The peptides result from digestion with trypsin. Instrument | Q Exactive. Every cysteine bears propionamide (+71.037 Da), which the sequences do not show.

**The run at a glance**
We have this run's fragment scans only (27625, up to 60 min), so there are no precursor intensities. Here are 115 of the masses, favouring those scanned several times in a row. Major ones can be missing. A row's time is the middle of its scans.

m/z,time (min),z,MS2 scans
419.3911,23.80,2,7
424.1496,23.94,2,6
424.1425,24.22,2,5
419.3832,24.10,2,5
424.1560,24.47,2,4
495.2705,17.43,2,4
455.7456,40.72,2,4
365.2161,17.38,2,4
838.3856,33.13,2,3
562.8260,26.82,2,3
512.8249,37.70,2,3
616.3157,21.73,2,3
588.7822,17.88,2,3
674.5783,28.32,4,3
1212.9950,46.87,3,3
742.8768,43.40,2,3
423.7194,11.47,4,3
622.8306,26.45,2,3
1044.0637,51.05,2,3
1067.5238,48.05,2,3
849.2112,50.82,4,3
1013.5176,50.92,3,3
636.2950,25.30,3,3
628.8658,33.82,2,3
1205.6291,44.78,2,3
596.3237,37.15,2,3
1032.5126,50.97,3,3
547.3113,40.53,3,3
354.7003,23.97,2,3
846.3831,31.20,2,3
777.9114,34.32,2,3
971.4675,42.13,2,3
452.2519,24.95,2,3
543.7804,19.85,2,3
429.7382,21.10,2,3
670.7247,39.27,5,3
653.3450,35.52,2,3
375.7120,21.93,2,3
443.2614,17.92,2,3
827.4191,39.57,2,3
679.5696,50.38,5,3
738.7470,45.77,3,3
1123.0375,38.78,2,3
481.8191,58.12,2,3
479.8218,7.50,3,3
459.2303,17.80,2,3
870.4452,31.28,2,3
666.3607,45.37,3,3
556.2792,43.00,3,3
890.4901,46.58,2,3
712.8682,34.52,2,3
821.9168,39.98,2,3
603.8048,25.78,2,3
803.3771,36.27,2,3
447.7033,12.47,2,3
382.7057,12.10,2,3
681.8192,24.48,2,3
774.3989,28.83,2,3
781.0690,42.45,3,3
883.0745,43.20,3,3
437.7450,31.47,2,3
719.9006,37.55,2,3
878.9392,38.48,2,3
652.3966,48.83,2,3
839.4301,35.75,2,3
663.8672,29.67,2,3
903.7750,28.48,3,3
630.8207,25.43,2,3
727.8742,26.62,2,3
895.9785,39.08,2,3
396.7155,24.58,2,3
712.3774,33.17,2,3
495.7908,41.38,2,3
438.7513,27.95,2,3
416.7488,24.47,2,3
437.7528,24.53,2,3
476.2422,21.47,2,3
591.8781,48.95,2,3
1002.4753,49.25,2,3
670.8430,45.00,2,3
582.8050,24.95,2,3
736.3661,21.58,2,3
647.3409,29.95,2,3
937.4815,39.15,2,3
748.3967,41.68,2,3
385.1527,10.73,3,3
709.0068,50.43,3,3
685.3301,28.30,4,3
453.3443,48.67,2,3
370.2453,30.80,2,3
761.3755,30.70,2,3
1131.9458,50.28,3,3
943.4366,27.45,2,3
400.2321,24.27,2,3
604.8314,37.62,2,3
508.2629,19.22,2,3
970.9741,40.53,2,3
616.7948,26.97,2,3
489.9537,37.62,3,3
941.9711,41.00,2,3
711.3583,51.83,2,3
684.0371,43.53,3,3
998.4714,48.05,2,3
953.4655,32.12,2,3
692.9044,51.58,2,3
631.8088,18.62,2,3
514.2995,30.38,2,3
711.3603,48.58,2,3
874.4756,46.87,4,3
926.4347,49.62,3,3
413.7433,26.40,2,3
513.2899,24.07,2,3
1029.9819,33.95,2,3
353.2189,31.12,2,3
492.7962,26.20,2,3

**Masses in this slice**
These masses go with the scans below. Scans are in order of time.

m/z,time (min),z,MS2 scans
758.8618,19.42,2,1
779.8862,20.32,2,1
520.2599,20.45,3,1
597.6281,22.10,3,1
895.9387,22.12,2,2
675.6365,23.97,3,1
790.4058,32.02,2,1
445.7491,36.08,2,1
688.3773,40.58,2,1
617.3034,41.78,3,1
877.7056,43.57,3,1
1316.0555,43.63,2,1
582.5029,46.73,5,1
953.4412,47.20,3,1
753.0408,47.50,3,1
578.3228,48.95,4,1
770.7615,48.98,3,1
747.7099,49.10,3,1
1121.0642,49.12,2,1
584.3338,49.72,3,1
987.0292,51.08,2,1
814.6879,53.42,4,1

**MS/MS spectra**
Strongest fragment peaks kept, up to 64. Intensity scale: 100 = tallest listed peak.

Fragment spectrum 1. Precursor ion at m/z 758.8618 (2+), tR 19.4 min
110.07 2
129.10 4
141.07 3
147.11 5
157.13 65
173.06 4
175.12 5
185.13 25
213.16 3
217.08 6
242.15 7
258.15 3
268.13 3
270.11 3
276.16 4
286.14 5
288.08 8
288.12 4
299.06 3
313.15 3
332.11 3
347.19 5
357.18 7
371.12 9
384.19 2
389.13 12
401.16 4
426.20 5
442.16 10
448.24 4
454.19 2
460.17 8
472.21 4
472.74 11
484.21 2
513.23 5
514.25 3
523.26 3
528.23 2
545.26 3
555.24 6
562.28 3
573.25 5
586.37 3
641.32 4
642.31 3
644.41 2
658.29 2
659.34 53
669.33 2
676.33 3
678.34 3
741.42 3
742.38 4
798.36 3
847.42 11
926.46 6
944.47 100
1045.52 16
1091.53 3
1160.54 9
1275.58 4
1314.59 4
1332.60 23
First choice: AIGDDTPSTPNTAEK (prob. 0.99)
Labelled peaks: 129.10 is y1-H2O; 147.11 is y1; 157.13 is a2; 173.06 is internal-GD; 185.13 is b2; 217.08 is internal-DT; 242.15 is b3; 258.15 is y2-H2O; 276.16 is y2; 286.14 is internal-IGD; 288.08 is internal-GDD; 313.15 is internal-TPN; 332.11 is internal-DDT; 347.19 is y3; 357.18 is b4; 384.19 is internal-PNTA; 389.13 is internal-GDDT; 448.24 is y4; 454.19 is b5-H2O; 472.21 is b5; 472.74 is y9(2+); 513.23 is internal-PNTAE; 514.25 is y10-H2O(2+); 523.26 is y10(2+); 545.26 is y5-NH3; 555.24 is b6-H2O; 562.28 is y5; 573.25 is b6; 641.32 is y6-H2O; 642.31 is y6-NH3; 658.29 is y13-NH3(2+); 659.34 is y6; 742.38 is y7-H2O; 847.42 is y8; 926.46 is y9-H2O; 944.47 is y9; 1045.52 is y10; 1160.54 is y11; 1275.58 is y12; 1314.59 is y13-H2O; 1332.60 is y13

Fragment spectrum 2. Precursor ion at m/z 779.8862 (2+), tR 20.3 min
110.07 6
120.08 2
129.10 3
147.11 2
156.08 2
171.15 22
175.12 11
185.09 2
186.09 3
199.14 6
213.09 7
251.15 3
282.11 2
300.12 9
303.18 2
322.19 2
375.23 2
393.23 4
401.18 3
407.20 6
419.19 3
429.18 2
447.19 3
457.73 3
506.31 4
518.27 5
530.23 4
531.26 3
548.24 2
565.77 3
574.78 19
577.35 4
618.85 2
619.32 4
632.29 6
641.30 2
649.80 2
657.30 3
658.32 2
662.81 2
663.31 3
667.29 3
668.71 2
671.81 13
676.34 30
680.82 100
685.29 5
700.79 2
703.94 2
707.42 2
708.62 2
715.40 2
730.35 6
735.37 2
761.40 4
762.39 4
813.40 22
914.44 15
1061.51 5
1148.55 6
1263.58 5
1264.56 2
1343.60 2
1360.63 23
First choice: VVPDSFTHGTSQQR (prob. 0.99)
Labelled peaks: 110.07 is imm H; 120.08 is imm F; 171.15 is a2; 175.12 is y1; 185.09 is internal-PD-CO; 199.14 is b2; 213.09 is internal-PD; 282.11 is internal-PDS-H2O; 300.12 is internal-PDS; 303.18 is y2; 407.20 is y7(2+); 447.19 is internal-PDSF; 457.73 is y8(2+); 518.27 is y4; 531.26 is y9(2+); 548.24 is internal-PDSFT; 565.77 is y10-H2O(2+); 574.78 is y10(2+); 619.32 is y5; 632.29 is y11(2+); 671.81 is y12-H2O(2+); 676.34 is y6; 680.82 is y12(2+); 685.29 is internal-PDSFTH; 730.35 is y13(2+); 813.40 is y7; 914.44 is y8; 1061.51 is y9; 1148.55 is y10; 1263.58 is y11; 1343.60 is y12-NH3; 1360.63 is y12

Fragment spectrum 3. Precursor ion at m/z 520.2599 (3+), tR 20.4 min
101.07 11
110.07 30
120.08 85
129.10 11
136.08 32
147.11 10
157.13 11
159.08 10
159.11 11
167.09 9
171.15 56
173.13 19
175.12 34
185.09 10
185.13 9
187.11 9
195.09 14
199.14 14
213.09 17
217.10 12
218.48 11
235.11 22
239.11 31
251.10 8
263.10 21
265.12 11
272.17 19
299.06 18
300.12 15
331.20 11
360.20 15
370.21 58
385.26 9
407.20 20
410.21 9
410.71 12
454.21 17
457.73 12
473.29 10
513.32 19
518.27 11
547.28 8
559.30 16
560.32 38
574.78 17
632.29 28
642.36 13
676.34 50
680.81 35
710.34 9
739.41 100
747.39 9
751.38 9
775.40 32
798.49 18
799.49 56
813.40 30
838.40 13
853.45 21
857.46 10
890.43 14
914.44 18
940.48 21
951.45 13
Same neutral mass as scan 2, at another charge and at about the same time. Shared peaks include scan 2's y6, y7, y7(2+), y8, y8(2+), y10(2+), y11(2+) and y12(2+).
First choice: VVPDSFTHGTSQQR (prob. 0.99)
Labelled peaks: 101.07 is imm Q; 110.07 is imm H; 120.08 is imm F; 171.15 is a2; 175.12 is y1; 199.14 is b2; 300.12 is internal-PDS; 407.20 is y7(2+); 454.21 is y12(3+); 457.73 is y8(2+); 518.27 is y4; 574.78 is y10(2+); 632.29 is y11(2+); 676.34 is y6; 680.81 is y12(2+); 813.40 is y7; 914.44 is y8

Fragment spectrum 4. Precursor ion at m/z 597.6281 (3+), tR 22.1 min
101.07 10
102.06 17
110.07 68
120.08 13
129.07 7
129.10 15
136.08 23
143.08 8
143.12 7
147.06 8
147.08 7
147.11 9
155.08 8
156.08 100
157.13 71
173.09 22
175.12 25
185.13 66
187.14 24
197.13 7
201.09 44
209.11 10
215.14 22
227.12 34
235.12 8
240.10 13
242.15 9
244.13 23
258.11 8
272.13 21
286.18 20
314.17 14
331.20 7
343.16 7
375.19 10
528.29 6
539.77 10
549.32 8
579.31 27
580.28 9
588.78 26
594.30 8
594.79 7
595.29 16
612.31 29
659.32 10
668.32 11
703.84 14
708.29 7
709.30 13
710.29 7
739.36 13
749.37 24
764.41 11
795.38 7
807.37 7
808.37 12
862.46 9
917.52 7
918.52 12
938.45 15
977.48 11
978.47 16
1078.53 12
First choice: LAEAAEQTDLHGGTGIAH (prob. 0.99)
Labelled peaks: 101.07 is imm Q; 102.06 is imm E; 110.07 is imm H; 143.08 is internal-AA; 156.08 is y1; 157.13 is a2; 173.09 is internal-AE-CO; 185.13 is b2; 201.09 is internal-AE; 209.11 is y2-H2O; 227.12 is y2; 242.15 is internal-GIA; 272.13 is internal-AEA; 286.18 is a3; 314.17 is b3; 343.16 is internal-AEAA; 375.19 is y8(2+); 539.77 is y11(2+); 594.30 is y7-H2O; 594.79 is y12-H2O(2+); 595.29 is y12-NH3(2+); 612.31 is y7; 659.32 is y13-H2O(2+); 668.32 is y13(2+); 703.84 is y14(2+); 739.36 is y15(2+); 749.37 is y8; 862.46 is y9; 977.48 is y10; 1078.53 is y11

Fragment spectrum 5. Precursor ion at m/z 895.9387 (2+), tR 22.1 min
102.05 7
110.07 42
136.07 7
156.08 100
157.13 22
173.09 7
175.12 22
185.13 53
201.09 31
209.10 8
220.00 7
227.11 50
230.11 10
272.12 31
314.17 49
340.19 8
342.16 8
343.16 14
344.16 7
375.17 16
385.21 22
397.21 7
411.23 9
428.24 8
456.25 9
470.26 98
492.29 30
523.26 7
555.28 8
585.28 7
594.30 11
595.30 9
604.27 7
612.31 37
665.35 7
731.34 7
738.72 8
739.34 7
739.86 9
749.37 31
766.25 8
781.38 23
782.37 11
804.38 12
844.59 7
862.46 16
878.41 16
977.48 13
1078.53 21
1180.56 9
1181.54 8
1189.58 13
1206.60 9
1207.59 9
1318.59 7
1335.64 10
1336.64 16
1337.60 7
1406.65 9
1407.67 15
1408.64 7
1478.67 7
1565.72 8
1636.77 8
Same neutral mass as scan 4, at another charge and at about the same time. Recurring here: that scan's b3, y1, y2, y7, y8, y9, y10 and y11.
First choice: LAEAAEQTDLHGGTGIAH (prob. 0.99)
Labelled peaks: 102.05 is imm E; 110.07 is imm H; 156.08 is y1; 157.13 is a2; 173.09 is internal-AE-CO; 185.13 is b2; 201.09 is internal-AE; 209.10 is y2-H2O; 227.11 is y2; 230.11 is internal-QT; 272.12 is internal-AEA; 314.17 is b3; 343.16 is internal-AEAA; 385.21 is b4; 397.21 is y4; 456.25 is b5; 555.28 is y6; 585.28 is b6; 594.30 is y7-H2O; 612.31 is y7; 749.37 is y8; 862.46 is y9; 977.48 is y10; 1078.53 is y11; 1189.58 is y12-NH3; 1206.60 is y12; 1207.59 is y12 isotope; 1318.59 is y13-NH3; 1335.64 is y13; 1406.65 is y14

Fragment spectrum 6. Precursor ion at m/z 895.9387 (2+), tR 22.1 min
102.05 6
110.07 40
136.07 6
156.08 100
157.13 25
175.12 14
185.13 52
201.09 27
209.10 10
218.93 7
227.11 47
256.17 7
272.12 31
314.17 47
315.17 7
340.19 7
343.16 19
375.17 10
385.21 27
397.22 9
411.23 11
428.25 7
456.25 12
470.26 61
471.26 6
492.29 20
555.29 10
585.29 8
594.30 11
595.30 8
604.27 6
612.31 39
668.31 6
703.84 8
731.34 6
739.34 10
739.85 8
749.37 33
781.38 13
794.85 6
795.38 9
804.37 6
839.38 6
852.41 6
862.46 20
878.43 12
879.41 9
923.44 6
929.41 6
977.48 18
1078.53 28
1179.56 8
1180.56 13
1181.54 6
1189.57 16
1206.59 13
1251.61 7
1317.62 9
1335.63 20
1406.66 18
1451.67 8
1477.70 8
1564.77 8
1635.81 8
The same precursor as scan 5 and at about the same time. Recurring here: scan 5's y7, y8, y9, y10, y11, y12, y13 and y14.
First choice: LAEAAEQTDLHGGTGIAH (prob. 0.99)
Labelled peaks: 102.05 is imm E; 110.07 is imm H; 156.08 is y1; 157.13 is a2; 185.13 is b2; 201.09 is internal-AE; 209.10 is y2-H2O; 227.11 is y2; 272.12 is internal-AEA; 314.17 is b3; 343.16 is internal-AEAA; 385.21 is b4; 397.22 is y4; 428.25 is a5; 456.25 is b5; 555.29 is y6; 585.29 is b6; 594.30 is y7-H2O; 612.31 is y7; 703.84 is y14(2+); 749.37 is y8; 862.46 is y9; 977.48 is y10; 1078.53 is y11; 1179.56 is b11; 1189.57 is y12-NH3; 1206.59 is y12; 1317.62 is y13-H2O; 1335.63 is y13; 1406.66 is y14; 1451.67 is b15; 1477.70 is y15; 1564.77 is b16; 1635.81 is b17

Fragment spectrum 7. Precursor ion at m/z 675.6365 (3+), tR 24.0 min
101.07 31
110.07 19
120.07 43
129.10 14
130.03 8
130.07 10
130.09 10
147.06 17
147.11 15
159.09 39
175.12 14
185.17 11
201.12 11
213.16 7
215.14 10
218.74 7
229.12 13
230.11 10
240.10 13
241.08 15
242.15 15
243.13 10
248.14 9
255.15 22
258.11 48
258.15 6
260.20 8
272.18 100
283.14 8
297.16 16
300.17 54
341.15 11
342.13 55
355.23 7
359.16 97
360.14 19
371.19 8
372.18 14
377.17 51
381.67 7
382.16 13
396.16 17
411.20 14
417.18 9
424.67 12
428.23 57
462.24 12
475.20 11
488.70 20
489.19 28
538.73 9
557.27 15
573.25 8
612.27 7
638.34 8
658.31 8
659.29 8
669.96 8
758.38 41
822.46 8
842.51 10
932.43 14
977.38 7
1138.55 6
First choice: QFHEEHGEVCPAQWEK (prob. 0.85); else another sequence or form (prob. 0.15)
Labelled peaks: 101.07 is a1; 110.07 is imm H; 129.10 is y1-H2O; 130.09 is y1-NH3; 147.11 is y1; 159.09 is imm W; 248.14 is a2; 258.15 is y2-H2O; 297.16 is internal-PAQ; 396.16 is b3-NH3; 424.67 is b7-NH3(2+); 462.24 is y3; 488.70 is b8-H2O(2+); 489.19 is b8-NH3(2+); 538.73 is b9-NH3(2+); 669.96 is precursor-NH3(3+); 758.38 is y6; 932.43 is y7; 977.38 is b8-NH3

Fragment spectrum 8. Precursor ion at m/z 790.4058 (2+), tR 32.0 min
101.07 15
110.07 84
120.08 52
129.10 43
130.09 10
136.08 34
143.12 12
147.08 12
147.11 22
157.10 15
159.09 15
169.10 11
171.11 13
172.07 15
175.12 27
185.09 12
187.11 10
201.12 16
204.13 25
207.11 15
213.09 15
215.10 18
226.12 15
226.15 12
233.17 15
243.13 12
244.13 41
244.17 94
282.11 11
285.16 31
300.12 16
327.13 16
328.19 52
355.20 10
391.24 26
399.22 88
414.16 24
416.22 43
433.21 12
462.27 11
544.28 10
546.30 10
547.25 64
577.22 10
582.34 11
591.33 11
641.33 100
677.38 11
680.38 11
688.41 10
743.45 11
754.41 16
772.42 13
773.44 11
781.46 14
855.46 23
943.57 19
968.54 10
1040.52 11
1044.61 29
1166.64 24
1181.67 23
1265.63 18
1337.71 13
First choice: SPDNPTLTLPGAPDGK (prob. 0.99)
Labelled peaks: 129.10 is y1-H2O; 130.09 is y1-NH3; 147.11 is y1; 157.10 is a2; 185.09 is b2; 187.11 is y2-NH3; 204.13 is y2; 226.12 is internal-PGA; 282.11 is b3-H2O; 300.12 is b3; 327.13 is internal-PDN; 414.16 is b4; 416.22 is y4; 544.28 is y6; 641.33 is y7; 754.41 is y8; 855.46 is y9; 968.54 is y10; 1166.64 is y12

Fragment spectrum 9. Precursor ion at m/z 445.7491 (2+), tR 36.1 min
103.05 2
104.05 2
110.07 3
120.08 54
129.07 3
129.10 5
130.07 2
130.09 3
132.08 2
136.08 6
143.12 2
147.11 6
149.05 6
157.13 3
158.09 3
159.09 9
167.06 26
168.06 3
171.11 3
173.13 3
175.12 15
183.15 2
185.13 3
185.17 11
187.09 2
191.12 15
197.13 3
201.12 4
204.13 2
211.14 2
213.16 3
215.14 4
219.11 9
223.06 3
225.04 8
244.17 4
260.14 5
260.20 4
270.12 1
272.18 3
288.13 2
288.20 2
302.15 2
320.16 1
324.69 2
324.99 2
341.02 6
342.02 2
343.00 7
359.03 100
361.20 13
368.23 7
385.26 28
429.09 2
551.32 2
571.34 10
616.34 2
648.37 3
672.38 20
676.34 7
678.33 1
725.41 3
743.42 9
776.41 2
First choice: FATWPIR (prob. 0.99)
Labelled peaks: 120.08 is imm F; 158.09 is y1-NH3; 159.09 is imm W; 175.12 is y1; 191.12 is a2; 219.11 is b2; 288.20 is y2; 302.15 is b3-H2O; 320.16 is b3; 368.23 is y3-NH3; 385.26 is y3; 571.34 is y4; 672.38 is y5; 725.41 is y6-H2O; 743.42 is y6

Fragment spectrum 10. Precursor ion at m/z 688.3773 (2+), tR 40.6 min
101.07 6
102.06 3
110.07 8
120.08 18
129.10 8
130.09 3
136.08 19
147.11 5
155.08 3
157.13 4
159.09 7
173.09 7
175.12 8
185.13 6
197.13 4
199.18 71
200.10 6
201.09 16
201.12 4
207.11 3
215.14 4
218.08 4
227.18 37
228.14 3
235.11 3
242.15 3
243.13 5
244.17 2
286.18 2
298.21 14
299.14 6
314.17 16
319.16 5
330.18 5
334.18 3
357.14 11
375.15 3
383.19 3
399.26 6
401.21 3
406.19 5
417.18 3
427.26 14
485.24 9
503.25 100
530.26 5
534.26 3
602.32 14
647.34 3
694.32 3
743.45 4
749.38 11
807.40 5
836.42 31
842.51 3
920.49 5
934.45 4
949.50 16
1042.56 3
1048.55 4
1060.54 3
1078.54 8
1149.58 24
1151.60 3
First choice: LIAEISFVPSGDK (prob. 0.99)
Labelled peaks: 102.06 is imm E; 120.08 is imm F; 129.10 is y1-H2O; 130.09 is y1-NH3; 147.11 is y1; 157.13 is internal-IA-CO; 173.09 is internal-AE-CO; 185.13 is internal-IA; 197.13 is internal-VP; 199.18 is a2; 201.09 is internal-AE; 201.12 is internal-IS; 207.11 is internal-SF-CO; 215.14 is internal-EI-CO; 227.18 is b2; 235.11 is internal-SF; 243.13 is internal-EI; 298.21 is b3; 314.17 is internal-IAE; 319.16 is y3; 334.18 is internal-SFV; 357.14 is internal-PSGD; 399.26 is a4; 401.21 is internal-AEIS; 406.19 is y4; 427.26 is b4; 485.24 is y5-H2O; 503.25 is y5; 602.32 is y6; 749.38 is y7; 836.42 is y8; 949.50 is y9; 1060.54 is y10-H2O; 1078.54 is y10; 1149.58 is y11
Another precursor seems to contribute: YYQLLEENFR (2+), giving 175.12 is y1; 694.32 is y5; 807.40 is y6; 920.49 is y7; 1048.55 is y8

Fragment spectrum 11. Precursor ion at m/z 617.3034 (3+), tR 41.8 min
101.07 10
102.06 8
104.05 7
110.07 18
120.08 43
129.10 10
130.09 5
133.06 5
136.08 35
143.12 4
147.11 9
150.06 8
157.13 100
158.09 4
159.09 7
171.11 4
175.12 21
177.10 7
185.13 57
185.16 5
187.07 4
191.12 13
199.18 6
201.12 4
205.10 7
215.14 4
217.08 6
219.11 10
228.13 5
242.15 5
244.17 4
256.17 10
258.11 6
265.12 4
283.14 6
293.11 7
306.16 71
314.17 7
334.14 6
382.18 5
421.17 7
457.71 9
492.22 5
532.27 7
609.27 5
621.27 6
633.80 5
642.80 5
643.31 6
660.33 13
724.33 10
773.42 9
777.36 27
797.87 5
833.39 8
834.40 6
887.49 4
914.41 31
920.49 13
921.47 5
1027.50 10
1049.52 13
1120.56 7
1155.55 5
First choice: AIAFYEQLHGVEADMR (prob. 0.99)
Labelled peaks: 101.07 is imm Q; 102.06 is imm E; 104.05 is imm M; 110.07 is imm H; 120.08 is imm F; 136.08 is imm Y; 157.13 is a2; 158.09 is y1-NH3; 175.12 is y1; 185.13 is b2; 187.07 is internal-AD; 191.12 is internal-AF-CO; 219.11 is internal-AF; 242.15 is internal-QL; 256.17 is b3; 258.11 is internal-EQ; 265.12 is internal-YE-CO; 293.11 is internal-YE; 306.16 is y2; 382.18 is internal-AFY; 421.17 is internal-YEQ; 457.71 is y8(2+); 492.22 is y4; 621.27 is y5; 633.80 is y11-H2O(2+); 642.80 is y11(2+); 643.31 is y11(2+) isotope; 724.33 is y12(2+); 777.36 is y7; 797.87 is y13(2+); 833.39 is y14(2+); 914.41 is y8; 1027.50 is y9; 1155.55 is y10

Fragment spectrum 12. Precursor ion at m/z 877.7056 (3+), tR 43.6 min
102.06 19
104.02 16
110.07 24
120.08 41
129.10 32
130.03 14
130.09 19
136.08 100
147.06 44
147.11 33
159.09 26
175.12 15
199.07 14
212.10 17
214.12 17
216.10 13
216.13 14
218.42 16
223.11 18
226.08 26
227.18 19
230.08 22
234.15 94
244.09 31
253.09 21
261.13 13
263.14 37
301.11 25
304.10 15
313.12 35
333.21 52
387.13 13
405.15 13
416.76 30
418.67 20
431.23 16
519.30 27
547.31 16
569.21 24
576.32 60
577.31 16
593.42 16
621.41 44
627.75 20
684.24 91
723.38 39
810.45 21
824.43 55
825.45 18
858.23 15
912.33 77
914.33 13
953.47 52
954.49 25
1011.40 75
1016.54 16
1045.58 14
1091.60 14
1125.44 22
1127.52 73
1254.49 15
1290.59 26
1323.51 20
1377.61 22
First choice: NDAMHDPMVNESYCETFGWVSK (prob. 0.99)
Labelled peaks: 102.06 is imm E; 110.07 is imm H; 120.08 is imm F; 129.10 is y1-H2O; 130.09 is y1-NH3; 136.08 is imm Y; 147.11 is y1; 159.09 is imm W; 214.12 is internal-VN; 216.13 is y2-H2O; 230.08 is b2; 234.15 is y2; 253.09 is internal-HD; 301.11 is b3; 304.10 is internal-CE; 333.21 is y3; 387.13 is internal-CET-H2O; 405.15 is internal-CET; 519.30 is y4; 569.21 is b5; 576.32 is y5; 627.75 is b11(2+); 684.24 is b6; 723.38 is y6; 824.43 is y7; 912.33 is b8; 953.47 is y8; 1011.40 is b9; 1125.44 is b10; 1127.52 is y9; 1254.49 is b11; 1290.59 is y10; 1323.51 is b12-H2O; 1377.61 is y11

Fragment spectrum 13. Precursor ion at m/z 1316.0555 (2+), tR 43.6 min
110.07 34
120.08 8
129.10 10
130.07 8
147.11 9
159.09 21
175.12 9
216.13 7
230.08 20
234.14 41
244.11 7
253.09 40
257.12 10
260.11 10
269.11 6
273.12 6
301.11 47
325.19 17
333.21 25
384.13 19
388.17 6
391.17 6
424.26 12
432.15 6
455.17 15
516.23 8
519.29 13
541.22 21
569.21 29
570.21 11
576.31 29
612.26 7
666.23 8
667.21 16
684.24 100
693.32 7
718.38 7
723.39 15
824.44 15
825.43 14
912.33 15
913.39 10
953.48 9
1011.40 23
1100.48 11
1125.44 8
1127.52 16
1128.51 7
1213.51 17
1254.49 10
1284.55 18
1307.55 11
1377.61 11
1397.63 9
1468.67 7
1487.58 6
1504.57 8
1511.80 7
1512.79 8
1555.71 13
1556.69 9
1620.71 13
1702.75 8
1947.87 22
Same neutral mass as scan 12, in a different charge state and at about the same time. The peaks in common include scan 12's y3, y4, y5, y6, y7, y8, y9 and y11.
First choice: NDAMHDPMVNESYCETFGWVSK (prob. 0.99)
Labelled peaks: 110.07 is imm H; 120.08 is imm F; 129.10 is y1-H2O; 147.11 is y1; 159.09 is imm W; 216.13 is y2-H2O; 230.08 is b2; 234.14 is y2; 253.09 is internal-HD; 269.11 is internal-MH; 273.12 is a3; 301.11 is b3; 333.21 is y3; 384.13 is internal-MHD; 391.17 is internal-FGW; 432.15 is b4; 455.17 is internal-DAMH; 519.29 is y4; 541.22 is a5; 569.21 is b5; 576.31 is y5; 666.23 is b6-H2O; 667.21 is b6-NH3; 684.24 is b6; 723.39 is y6; 824.44 is y7; 912.33 is b8; 953.48 is y8; 1011.40 is b9; 1100.48 is y18(2+); 1125.44 is b10; 1127.52 is y9; 1254.49 is b11; 1307.55 is precursor-NH3(2+); 1377.61 is y11; 1487.58 is b13-NH3; 1504.57 is b13; 1620.71 is y13; 1702.75 is y14-NH3; 1947.87 is y16

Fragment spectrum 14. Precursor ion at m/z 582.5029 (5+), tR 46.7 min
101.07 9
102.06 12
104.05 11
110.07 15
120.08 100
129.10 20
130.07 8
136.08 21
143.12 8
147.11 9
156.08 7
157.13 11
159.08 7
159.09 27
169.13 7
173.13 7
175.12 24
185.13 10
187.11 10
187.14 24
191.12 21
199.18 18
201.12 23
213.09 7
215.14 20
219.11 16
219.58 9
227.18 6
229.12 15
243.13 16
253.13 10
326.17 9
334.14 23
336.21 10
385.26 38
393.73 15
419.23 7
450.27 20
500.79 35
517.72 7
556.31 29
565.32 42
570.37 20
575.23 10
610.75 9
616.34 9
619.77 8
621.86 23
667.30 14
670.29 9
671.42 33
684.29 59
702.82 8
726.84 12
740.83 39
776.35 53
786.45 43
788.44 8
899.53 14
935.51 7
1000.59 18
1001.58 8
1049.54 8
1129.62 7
First choice: FADLMEQHHEELALLETLDTGKPIR via the M+2 peak (prob. 0.99)
Labelled peaks: 101.07 is imm Q; 102.06 is imm E; 104.05 is imm M; 110.07 is imm H; 120.08 is imm F; 157.13 is internal-LA-CO; 159.08 is internal-TG; 175.12 is y1; 185.13 is internal-LA; 187.14 is internal-TL-CO; 191.12 is a2; 199.18 is internal-LL-CO; 201.12 is internal-DL-CO; 215.14 is internal-TL; 219.11 is b2; 227.18 is internal-LL; 229.12 is internal-DL; 243.13 is internal-EL; 334.14 is b3; 336.21 is y6(2+); 385.26 is y3; 393.73 is y7(2+); 450.27 is y8(2+); 500.79 is y9(2+); 556.31 is y10-H2O(2+); 565.32 is y10(2+); 570.37 is y5; 619.77 is b10(2+); 621.86 is y11(2+); 671.42 is y6; 684.29 is b11(2+); 740.83 is b12(2+); 776.35 is b13(2+); 786.45 is y7; 899.53 is y8; 1000.59 is y9; 1129.62 is y10

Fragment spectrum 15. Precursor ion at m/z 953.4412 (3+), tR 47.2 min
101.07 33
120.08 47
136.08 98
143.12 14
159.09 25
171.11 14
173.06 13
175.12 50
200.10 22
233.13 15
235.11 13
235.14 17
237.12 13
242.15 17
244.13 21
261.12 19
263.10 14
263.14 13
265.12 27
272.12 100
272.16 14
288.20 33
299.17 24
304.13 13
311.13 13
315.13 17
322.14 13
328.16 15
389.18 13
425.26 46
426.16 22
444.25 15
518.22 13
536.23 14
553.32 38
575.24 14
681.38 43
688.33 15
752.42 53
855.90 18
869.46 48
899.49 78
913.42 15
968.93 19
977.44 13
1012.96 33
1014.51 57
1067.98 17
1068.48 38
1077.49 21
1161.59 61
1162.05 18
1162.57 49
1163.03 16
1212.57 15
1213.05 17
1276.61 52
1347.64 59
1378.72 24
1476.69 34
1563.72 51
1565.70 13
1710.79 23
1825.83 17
First choice: GDVYTGLQAQDFSEADFDFAQQHLR (prob. 0.99)
Labelled peaks: 101.07 is imm Q; 120.08 is imm F; 136.08 is imm Y; 143.12 is internal-GL-CO; 171.11 is internal-GL; 173.06 is b2; 175.12 is y1; 200.10 is internal-QA; 235.11 is internal-FS; 235.14 is internal-VY-CO; 237.12 is internal-YT-CO; 242.15 is internal-LQ; 244.13 is a3; 263.10 is internal-DF; 263.14 is internal-VY; 265.12 is internal-YT; 272.12 is b3; 272.16 is internal-TGL; 288.20 is y2; 299.17 is internal-GLQ; 304.13 is internal-YTG-H2O; 315.13 is internal-AQD; 322.14 is internal-YTG; 425.26 is y3; 518.22 is b5-H2O; 553.32 is y4; 575.24 is b6-H2O; 681.38 is y5; 688.33 is b7-H2O; 752.42 is y6; 855.90 is y14(2+); 899.49 is y7; 913.42 is y15(2+); 968.93 is y16-NH3(2+); 977.44 is y16(2+); 1012.96 is y17(2+); 1014.51 is y8; 1067.98 is y18-H2O(2+); 1068.48 is y18-NH3(2+); 1161.59 is y9; 1162.05 is y20(2+); 1212.57 is y21(2+); 1276.61 is y10; 1347.64 is y11; 1476.69 is y12; 1563.72 is y13; 1710.79 is y14; 1825.83 is y15

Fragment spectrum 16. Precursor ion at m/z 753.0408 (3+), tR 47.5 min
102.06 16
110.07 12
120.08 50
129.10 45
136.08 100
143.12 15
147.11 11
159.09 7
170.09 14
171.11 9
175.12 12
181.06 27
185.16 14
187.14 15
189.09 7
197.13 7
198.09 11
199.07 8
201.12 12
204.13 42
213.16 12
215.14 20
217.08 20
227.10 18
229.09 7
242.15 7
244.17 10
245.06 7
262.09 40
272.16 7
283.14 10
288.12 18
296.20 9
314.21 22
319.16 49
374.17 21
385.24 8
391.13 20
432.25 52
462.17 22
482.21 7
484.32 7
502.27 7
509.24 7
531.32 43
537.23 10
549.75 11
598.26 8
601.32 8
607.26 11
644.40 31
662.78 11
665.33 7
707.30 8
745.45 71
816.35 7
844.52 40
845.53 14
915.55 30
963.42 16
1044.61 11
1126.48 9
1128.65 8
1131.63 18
First choice: NM[+15.9949]EAKPEFYSEAVTLVIDGK (prob. 0.99)
Labelled peaks: 102.06 is imm E; 120.08 is imm F; 129.10 is y1-H2O; 136.08 is imm Y; 143.12 is internal-AV-CO; 147.11 is y1; 171.11 is internal-AV; 185.16 is internal-LV-CO; 187.14 is internal-TL-CO; 189.09 is internal-SE-CO; 197.13 is internal-TL-H2O; 198.09 is b2-CH4SO; 199.07 is internal-SE-H2O; 201.12 is internal-VT; 204.13 is y2; 213.16 is internal-LV; 215.14 is internal-TL; 217.08 is internal-SE; 227.10 is internal-PE; 245.06 is b2-NH3; 262.09 is b2; 272.16 is internal-AVT; 288.12 is internal-SEA; 296.20 is internal-VTL-H2O; 314.21 is internal-VTL; 319.16 is y3; 374.17 is internal-PEF; 385.24 is internal-AVTL; 391.13 is b3; 432.25 is y4; 462.17 is b4; 482.21 is b8(2+); 502.27 is internal-KPEF; 531.32 is y5; 537.23 is internal-PEFY; 598.26 is b10-H2O(2+); 607.26 is b10(2+); 644.40 is y6; 662.78 is b11-H2O(2+); 707.30 is b12(2+); 745.45 is y7; 816.35 is b7; 844.52 is y8; 915.55 is y9; 963.42 is b8; 1126.48 is b9; 1131.63 is y11

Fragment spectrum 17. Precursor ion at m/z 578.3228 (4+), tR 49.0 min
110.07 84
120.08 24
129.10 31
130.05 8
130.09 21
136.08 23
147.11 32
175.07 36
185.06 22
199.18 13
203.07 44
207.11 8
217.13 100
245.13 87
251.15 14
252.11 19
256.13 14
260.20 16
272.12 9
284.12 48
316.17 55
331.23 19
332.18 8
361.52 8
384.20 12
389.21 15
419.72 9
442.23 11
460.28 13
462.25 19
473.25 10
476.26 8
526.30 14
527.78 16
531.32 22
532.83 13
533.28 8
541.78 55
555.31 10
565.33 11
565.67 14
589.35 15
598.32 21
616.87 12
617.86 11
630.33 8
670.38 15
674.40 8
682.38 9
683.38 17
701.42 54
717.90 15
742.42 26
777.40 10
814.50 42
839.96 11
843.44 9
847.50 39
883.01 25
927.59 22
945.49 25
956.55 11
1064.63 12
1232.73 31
First choice: DSVPFAPLHNPAHLIGIAEALK (prob. 0.99)
Labelled peaks: 110.07 is imm H; 120.08 is imm F; 129.10 is y1-H2O; 130.09 is y1-NH3; 147.11 is y1; 175.07 is a2; 185.06 is b2-H2O; 203.07 is b2; 217.13 is internal-PF-CO; 245.13 is internal-PF; 251.15 is internal-LH; 252.11 is internal-HN; 260.20 is y2; 272.12 is internal-AEA; 284.12 is b3-H2O; 316.17 is internal-PFA; 331.23 is y3; 460.28 is y4; 462.25 is internal-PLHN; 526.30 is internal-PFAPL; 531.32 is y5; 532.83 is y10(2+); 565.33 is y16(3+); 565.67 is y16(3+) isotope; 589.35 is internal-PAHLIG; 616.87 is y12(2+); 630.33 is internal-PLHNPA; 670.38 is y19(3+); 701.42 is y7; 742.42 is y14(2+); 814.50 is y8; 847.50 is y16(2+); 883.01 is y17(2+); 927.59 is y9; 956.55 is y18(2+); 1232.73 is y12

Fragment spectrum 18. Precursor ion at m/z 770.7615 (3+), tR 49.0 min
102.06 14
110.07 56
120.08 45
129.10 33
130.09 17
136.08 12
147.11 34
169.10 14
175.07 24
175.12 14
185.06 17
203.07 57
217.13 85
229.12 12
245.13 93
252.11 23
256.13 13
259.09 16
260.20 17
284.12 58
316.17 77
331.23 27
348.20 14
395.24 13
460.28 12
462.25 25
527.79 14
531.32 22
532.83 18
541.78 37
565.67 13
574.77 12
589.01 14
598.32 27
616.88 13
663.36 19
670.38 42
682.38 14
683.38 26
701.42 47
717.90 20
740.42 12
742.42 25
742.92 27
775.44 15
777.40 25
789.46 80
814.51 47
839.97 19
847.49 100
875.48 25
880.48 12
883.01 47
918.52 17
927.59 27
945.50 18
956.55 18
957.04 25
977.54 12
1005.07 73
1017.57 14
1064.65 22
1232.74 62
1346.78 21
The same neutral mass as scan 17, at another charge and at about the same time. Recurring here: scan 17's y10(2+), y12, y12(2+), y14(2+), y16(2+), y17(2+), y18(2+) and y19(3+).
First choice: DSVPFAPLHNPAHLIGIAEALK (prob. 0.99)
Labelled peaks: 102.06 is imm E; 110.07 is imm H; 120.08 is imm F; 129.10 is y1-H2O; 130.09 is y1-NH3; 147.11 is y1; 169.10 is internal-AP; 175.07 is a2; 185.06 is b2-H2O; 203.07 is b2; 217.13 is internal-PF-CO; 245.13 is internal-PF; 252.11 is internal-HN; 260.20 is y2; 284.12 is b3-H2O; 316.17 is internal-PFA; 331.23 is y3; 348.20 is internal-PLH; 460.28 is y4; 462.25 is internal-PLHN; 531.32 is y5; 532.83 is y10(2+); 616.88 is y12(2+); 663.36 is internal-PFAPLH; 670.38 is y19(3+); 701.42 is y7; 742.42 is y14(2+); 742.92 is y14(2+) isotope; 814.51 is y8; 847.49 is y16(2+); 883.01 is y17(2+); 927.59 is y9; 956.55 is y18(2+); 1005.07 is y19(2+); 1064.65 is y10; 1232.74 is y12; 1346.78 is y13

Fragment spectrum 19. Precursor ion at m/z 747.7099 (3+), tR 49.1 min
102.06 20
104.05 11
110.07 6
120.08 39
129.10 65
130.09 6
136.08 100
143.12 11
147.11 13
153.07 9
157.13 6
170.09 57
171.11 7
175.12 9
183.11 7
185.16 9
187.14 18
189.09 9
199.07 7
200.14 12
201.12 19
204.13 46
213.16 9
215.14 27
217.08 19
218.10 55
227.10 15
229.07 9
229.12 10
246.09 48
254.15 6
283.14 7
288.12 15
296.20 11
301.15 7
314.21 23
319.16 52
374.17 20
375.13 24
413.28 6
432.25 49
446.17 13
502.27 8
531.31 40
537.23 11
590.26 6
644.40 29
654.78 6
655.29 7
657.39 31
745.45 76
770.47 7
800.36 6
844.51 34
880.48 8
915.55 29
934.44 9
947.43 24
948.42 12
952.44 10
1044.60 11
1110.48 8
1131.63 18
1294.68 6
Compared with scan 16, the neutral mass is about 15.99 Da lighter. Shared peaks include scan 16's y3, y4, y5, y6, y7, y8, y9 and y11. Shifted by that mass: that scan's b2 to 246.09, b3 to 375.13, b4 to 446.17, b7 to 800.36, b8 to 947.43.
First choice: NMEAKPEFYSEAVTLVIDGK (prob. 0.99)
Labelled peaks: 102.06 is imm E; 104.05 is imm M; 120.08 is imm F; 129.10 is y1-H2O; 130.09 is y1-NH3; 136.08 is imm Y; 143.12 is internal-AV-CO; 147.11 is y1; 171.11 is internal-AV; 183.11 is internal-VT-H2O; 185.16 is internal-LV-CO; 187.14 is internal-TL-CO; 189.09 is internal-SE-CO; 199.07 is internal-SE-H2O; 200.14 is internal-AK; 201.12 is internal-VT; 204.13 is y2; 213.16 is internal-LV; 215.14 is internal-TL; 217.08 is internal-SE; 218.10 is a2; 227.10 is internal-PE; 229.07 is b2-NH3; 229.12 is internal-ID; 246.09 is b2; 288.12 is internal-SEA; 296.20 is internal-VTL-H2O; 301.15 is y3-H2O; 314.21 is internal-VTL; 319.16 is y3; 374.17 is internal-PEF; 375.13 is b3; 413.28 is internal-VTLV; 432.25 is y4; 446.17 is b4; 502.27 is internal-KPEF; 531.31 is y5; 537.23 is internal-PEFY; 590.26 is b10-H2O(2+); 644.40 is y6; 654.78 is b11-H2O(2+); 655.29 is b11-H2O(2+) isotope; 745.45 is y7; 800.36 is b7; 844.51 is y8; 915.55 is y9; 947.43 is b8; 1044.60 is y10; 1110.48 is b9; 1131.63 is y11; 1294.68 is y12

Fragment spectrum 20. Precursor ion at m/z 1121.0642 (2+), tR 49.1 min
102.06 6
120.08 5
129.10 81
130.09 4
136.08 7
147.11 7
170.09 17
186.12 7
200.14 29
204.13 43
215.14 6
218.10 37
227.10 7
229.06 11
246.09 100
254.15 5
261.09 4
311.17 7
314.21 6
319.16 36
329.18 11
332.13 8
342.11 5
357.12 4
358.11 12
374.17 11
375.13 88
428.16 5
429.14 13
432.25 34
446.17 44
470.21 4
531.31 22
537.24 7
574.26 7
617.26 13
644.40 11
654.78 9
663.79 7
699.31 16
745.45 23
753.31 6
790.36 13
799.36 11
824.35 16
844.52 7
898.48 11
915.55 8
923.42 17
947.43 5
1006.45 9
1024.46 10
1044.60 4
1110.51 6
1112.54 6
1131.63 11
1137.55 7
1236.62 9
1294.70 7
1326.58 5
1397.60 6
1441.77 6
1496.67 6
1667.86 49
The same neutral mass as scan 19, in a different charge state and at about the same time. Shared peaks include scan 19's y5, y6, y7, y8, y9, y10, y11 and y12.
First choice: NMEAKPEFYSEAVTLVIDGK (prob. 0.99)
Labelled peaks: 102.06 is imm E; 120.08 is imm F; 129.10 is y1-H2O; 130.09 is y1-NH3; 136.08 is imm Y; 147.11 is y1; 186.12 is y2-H2O; 200.14 is internal-AK; 204.13 is y2; 215.14 is internal-TL; 218.10 is a2; 227.10 is internal-PE; 229.06 is b2-NH3; 246.09 is b2; 261.09 is internal-ME; 311.17 is internal-EAK-H2O; 314.21 is internal-VTL; 319.16 is y3; 329.18 is internal-EAK; 332.13 is internal-MEA; 357.12 is b3-H2O; 358.11 is b3-NH3; 374.17 is internal-PEF; 375.13 is b3; 428.16 is b4-H2O; 429.14 is b4-NH3; 432.25 is y4; 446.17 is b4; 531.31 is y5; 537.24 is internal-PEFY; 574.26 is b5; 644.40 is y6; 654.78 is b11-H2O(2+); 663.79 is b11(2+); 699.31 is b12(2+); 745.45 is y7; 753.31 is internal-PEFYSE; 790.36 is b14-H2O(2+); 799.36 is b14(2+); 844.52 is y8; 898.48 is y16(2+); 915.55 is y9; 947.43 is b8; 1044.60 is y10; 1112.54 is precursor-NH3(2+); 1131.63 is y11; 1294.70 is y12; 1326.58 is b11; 1397.60 is b12; 1441.77 is y13; 1496.67 is b13; 1667.86 is y15

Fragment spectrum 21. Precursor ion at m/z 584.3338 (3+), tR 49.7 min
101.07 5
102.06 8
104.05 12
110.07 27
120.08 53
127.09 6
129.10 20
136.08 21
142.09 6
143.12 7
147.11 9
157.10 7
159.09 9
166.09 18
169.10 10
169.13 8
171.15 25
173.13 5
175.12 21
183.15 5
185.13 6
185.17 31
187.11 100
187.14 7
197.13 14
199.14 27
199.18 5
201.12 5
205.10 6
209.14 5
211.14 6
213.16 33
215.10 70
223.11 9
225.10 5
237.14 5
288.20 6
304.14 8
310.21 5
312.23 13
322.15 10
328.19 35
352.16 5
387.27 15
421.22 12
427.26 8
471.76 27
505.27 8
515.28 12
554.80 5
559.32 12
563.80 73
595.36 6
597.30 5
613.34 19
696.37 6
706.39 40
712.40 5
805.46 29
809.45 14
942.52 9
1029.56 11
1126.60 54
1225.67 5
First choice: DVLVVVPSHVFGDVLR (prob. 0.99)
Labelled peaks: 110.07 is imm H; 120.08 is imm F; 169.13 is internal-VP-CO; 171.15 is internal-VV-CO; 175.12 is y1; 185.17 is internal-VL-CO; 187.11 is a2; 197.13 is internal-VP; 199.14 is internal-VV; 209.14 is internal-HV-CO; 213.16 is internal-VL; 215.10 is b2; 225.10 is internal-SH; 237.14 is internal-HV; 288.20 is y2; 304.14 is internal-PSH-H2O; 312.23 is internal-VLV; 322.15 is internal-PSH; 328.19 is b3; 387.27 is y3; 421.22 is internal-VPSH; 427.26 is b4; 471.76 is y8(2+); 515.28 is y9(2+); 554.80 is y10-H2O(2+); 559.32 is y5; 563.80 is y10(2+); 613.34 is y11(2+); 706.39 is y6; 712.40 is y13(2+); 805.46 is y7; 942.52 is y8; 1029.56 is y9; 1126.60 is y10; 1225.67 is y11

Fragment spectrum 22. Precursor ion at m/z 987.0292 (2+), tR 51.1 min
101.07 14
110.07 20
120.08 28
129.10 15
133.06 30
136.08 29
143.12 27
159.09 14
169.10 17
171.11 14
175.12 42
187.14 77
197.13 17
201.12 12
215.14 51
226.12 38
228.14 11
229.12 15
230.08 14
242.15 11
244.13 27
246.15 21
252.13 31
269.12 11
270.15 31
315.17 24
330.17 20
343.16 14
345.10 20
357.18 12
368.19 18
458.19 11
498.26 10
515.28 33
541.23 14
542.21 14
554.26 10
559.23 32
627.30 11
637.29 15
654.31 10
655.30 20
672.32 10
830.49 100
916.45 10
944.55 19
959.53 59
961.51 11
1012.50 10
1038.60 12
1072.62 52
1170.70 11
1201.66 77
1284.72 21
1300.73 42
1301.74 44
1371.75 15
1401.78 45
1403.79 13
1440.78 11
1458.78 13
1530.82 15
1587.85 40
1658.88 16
First choice: GSVAAGETVEIEPFNALLR (prob. 0.90)
Labelled peaks: 120.08 is imm F; 143.12 is internal-VA-CO; 171.11 is internal-VA; 175.12 is y1; 201.12 is internal-TV; 226.12 is b3-H2O; 229.12 is internal-VE; 242.15 is internal-VAA; 244.13 is b3; 315.17 is b4; 330.17 is internal-ETV; 368.19 is b5-H2O; 554.26 is b7-H2O; 655.30 is b8-H2O; 830.49 is y7; 959.53 is y8; 1072.62 is y9; 1201.66 is y10; 1300.73 is y11; 1301.74 is y11 isotope; 1401.78 is y12; 1530.82 is y13; 1587.85 is y14; 1658.88 is y15

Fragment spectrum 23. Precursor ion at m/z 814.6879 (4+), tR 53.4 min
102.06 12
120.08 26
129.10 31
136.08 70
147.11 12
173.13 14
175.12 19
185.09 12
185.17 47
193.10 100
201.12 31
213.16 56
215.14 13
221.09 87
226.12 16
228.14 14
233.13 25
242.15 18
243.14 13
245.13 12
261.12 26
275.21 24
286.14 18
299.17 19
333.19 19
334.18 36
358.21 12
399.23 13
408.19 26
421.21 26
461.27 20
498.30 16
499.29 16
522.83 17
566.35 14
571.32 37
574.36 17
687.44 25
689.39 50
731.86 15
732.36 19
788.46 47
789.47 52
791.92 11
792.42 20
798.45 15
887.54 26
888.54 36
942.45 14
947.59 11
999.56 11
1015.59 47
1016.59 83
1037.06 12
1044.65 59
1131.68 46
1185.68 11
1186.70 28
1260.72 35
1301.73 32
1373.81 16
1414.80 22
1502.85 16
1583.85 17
First choice: GYLSPYFINKPETGSVELESPFILLADKK (prob. 0.99)
Labelled peaks: 102.06 is imm E; 120.08 is imm F; 129.10 is y1-H2O; 136.08 is imm Y; 147.11 is y1; 193.10 is a2; 221.09 is b2; 275.21 is y2; 334.18 is b3; 358.21 is internal-PFI; 408.19 is internal-PYF; 421.21 is b4; 461.27 is y4; 522.83 is y9(2+); 566.35 is y10(2+); 574.36 is y5; 687.44 is y6; 947.59 is y8; 1037.06 is y19(2+); 1044.65 is y9; 1131.68 is y10; 1260.72 is y11; 1373.81 is y12; 1502.85 is y13
Another precursor seems to contribute: LVLDGIQVVGSLVGTR (2+), giving 175.12 is y1; 213.16 is b2; 333.19 is y3; 689.39 is y7; 788.46 is y8; 1015.59 is y10

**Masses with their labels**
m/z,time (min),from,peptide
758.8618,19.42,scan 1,AIGDDTPSTPNTAEK
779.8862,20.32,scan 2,VVPDSFTHGTSQQR
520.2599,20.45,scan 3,VVPDSFTHGTSQQR
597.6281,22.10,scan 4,LAEAAEQTDLHGGTGIAH
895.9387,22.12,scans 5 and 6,LAEAAEQTDLHGGTGIAH
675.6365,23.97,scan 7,QFHEEHGEVCPAQWEK
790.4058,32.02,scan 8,SPDNPTLTLPGAPDGK
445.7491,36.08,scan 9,FATWPIR
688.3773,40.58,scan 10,LIAEISFVPSGDK
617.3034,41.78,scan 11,AIAFYEQLHGVEADMR
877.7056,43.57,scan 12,NDAMHDPMVNESYCETFGWVSK
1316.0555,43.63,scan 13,NDAMHDPMVNESYCETFGWVSK
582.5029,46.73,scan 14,FADLMEQHHEELALLETLDTGKPIR via the M+2 peak
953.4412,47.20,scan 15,GDVYTGLQAQDFSEADFDFAQQHLR
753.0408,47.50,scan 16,NM[+15.9949]EAKPEFYSEAVTLVIDGK
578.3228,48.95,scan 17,DSVPFAPLHNPAHLIGIAEALK
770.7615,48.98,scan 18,DSVPFAPLHNPAHLIGIAEALK
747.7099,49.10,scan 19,NMEAKPEFYSEAVTLVIDGK
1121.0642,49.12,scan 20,NMEAKPEFYSEAVTLVIDGK
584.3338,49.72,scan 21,DVLVVVPSHVFGDVLR
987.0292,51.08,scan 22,GSVAAGETVEIEPFNALLR
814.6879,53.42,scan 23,GYLSPYFINKPETGSVELESPFILLADKK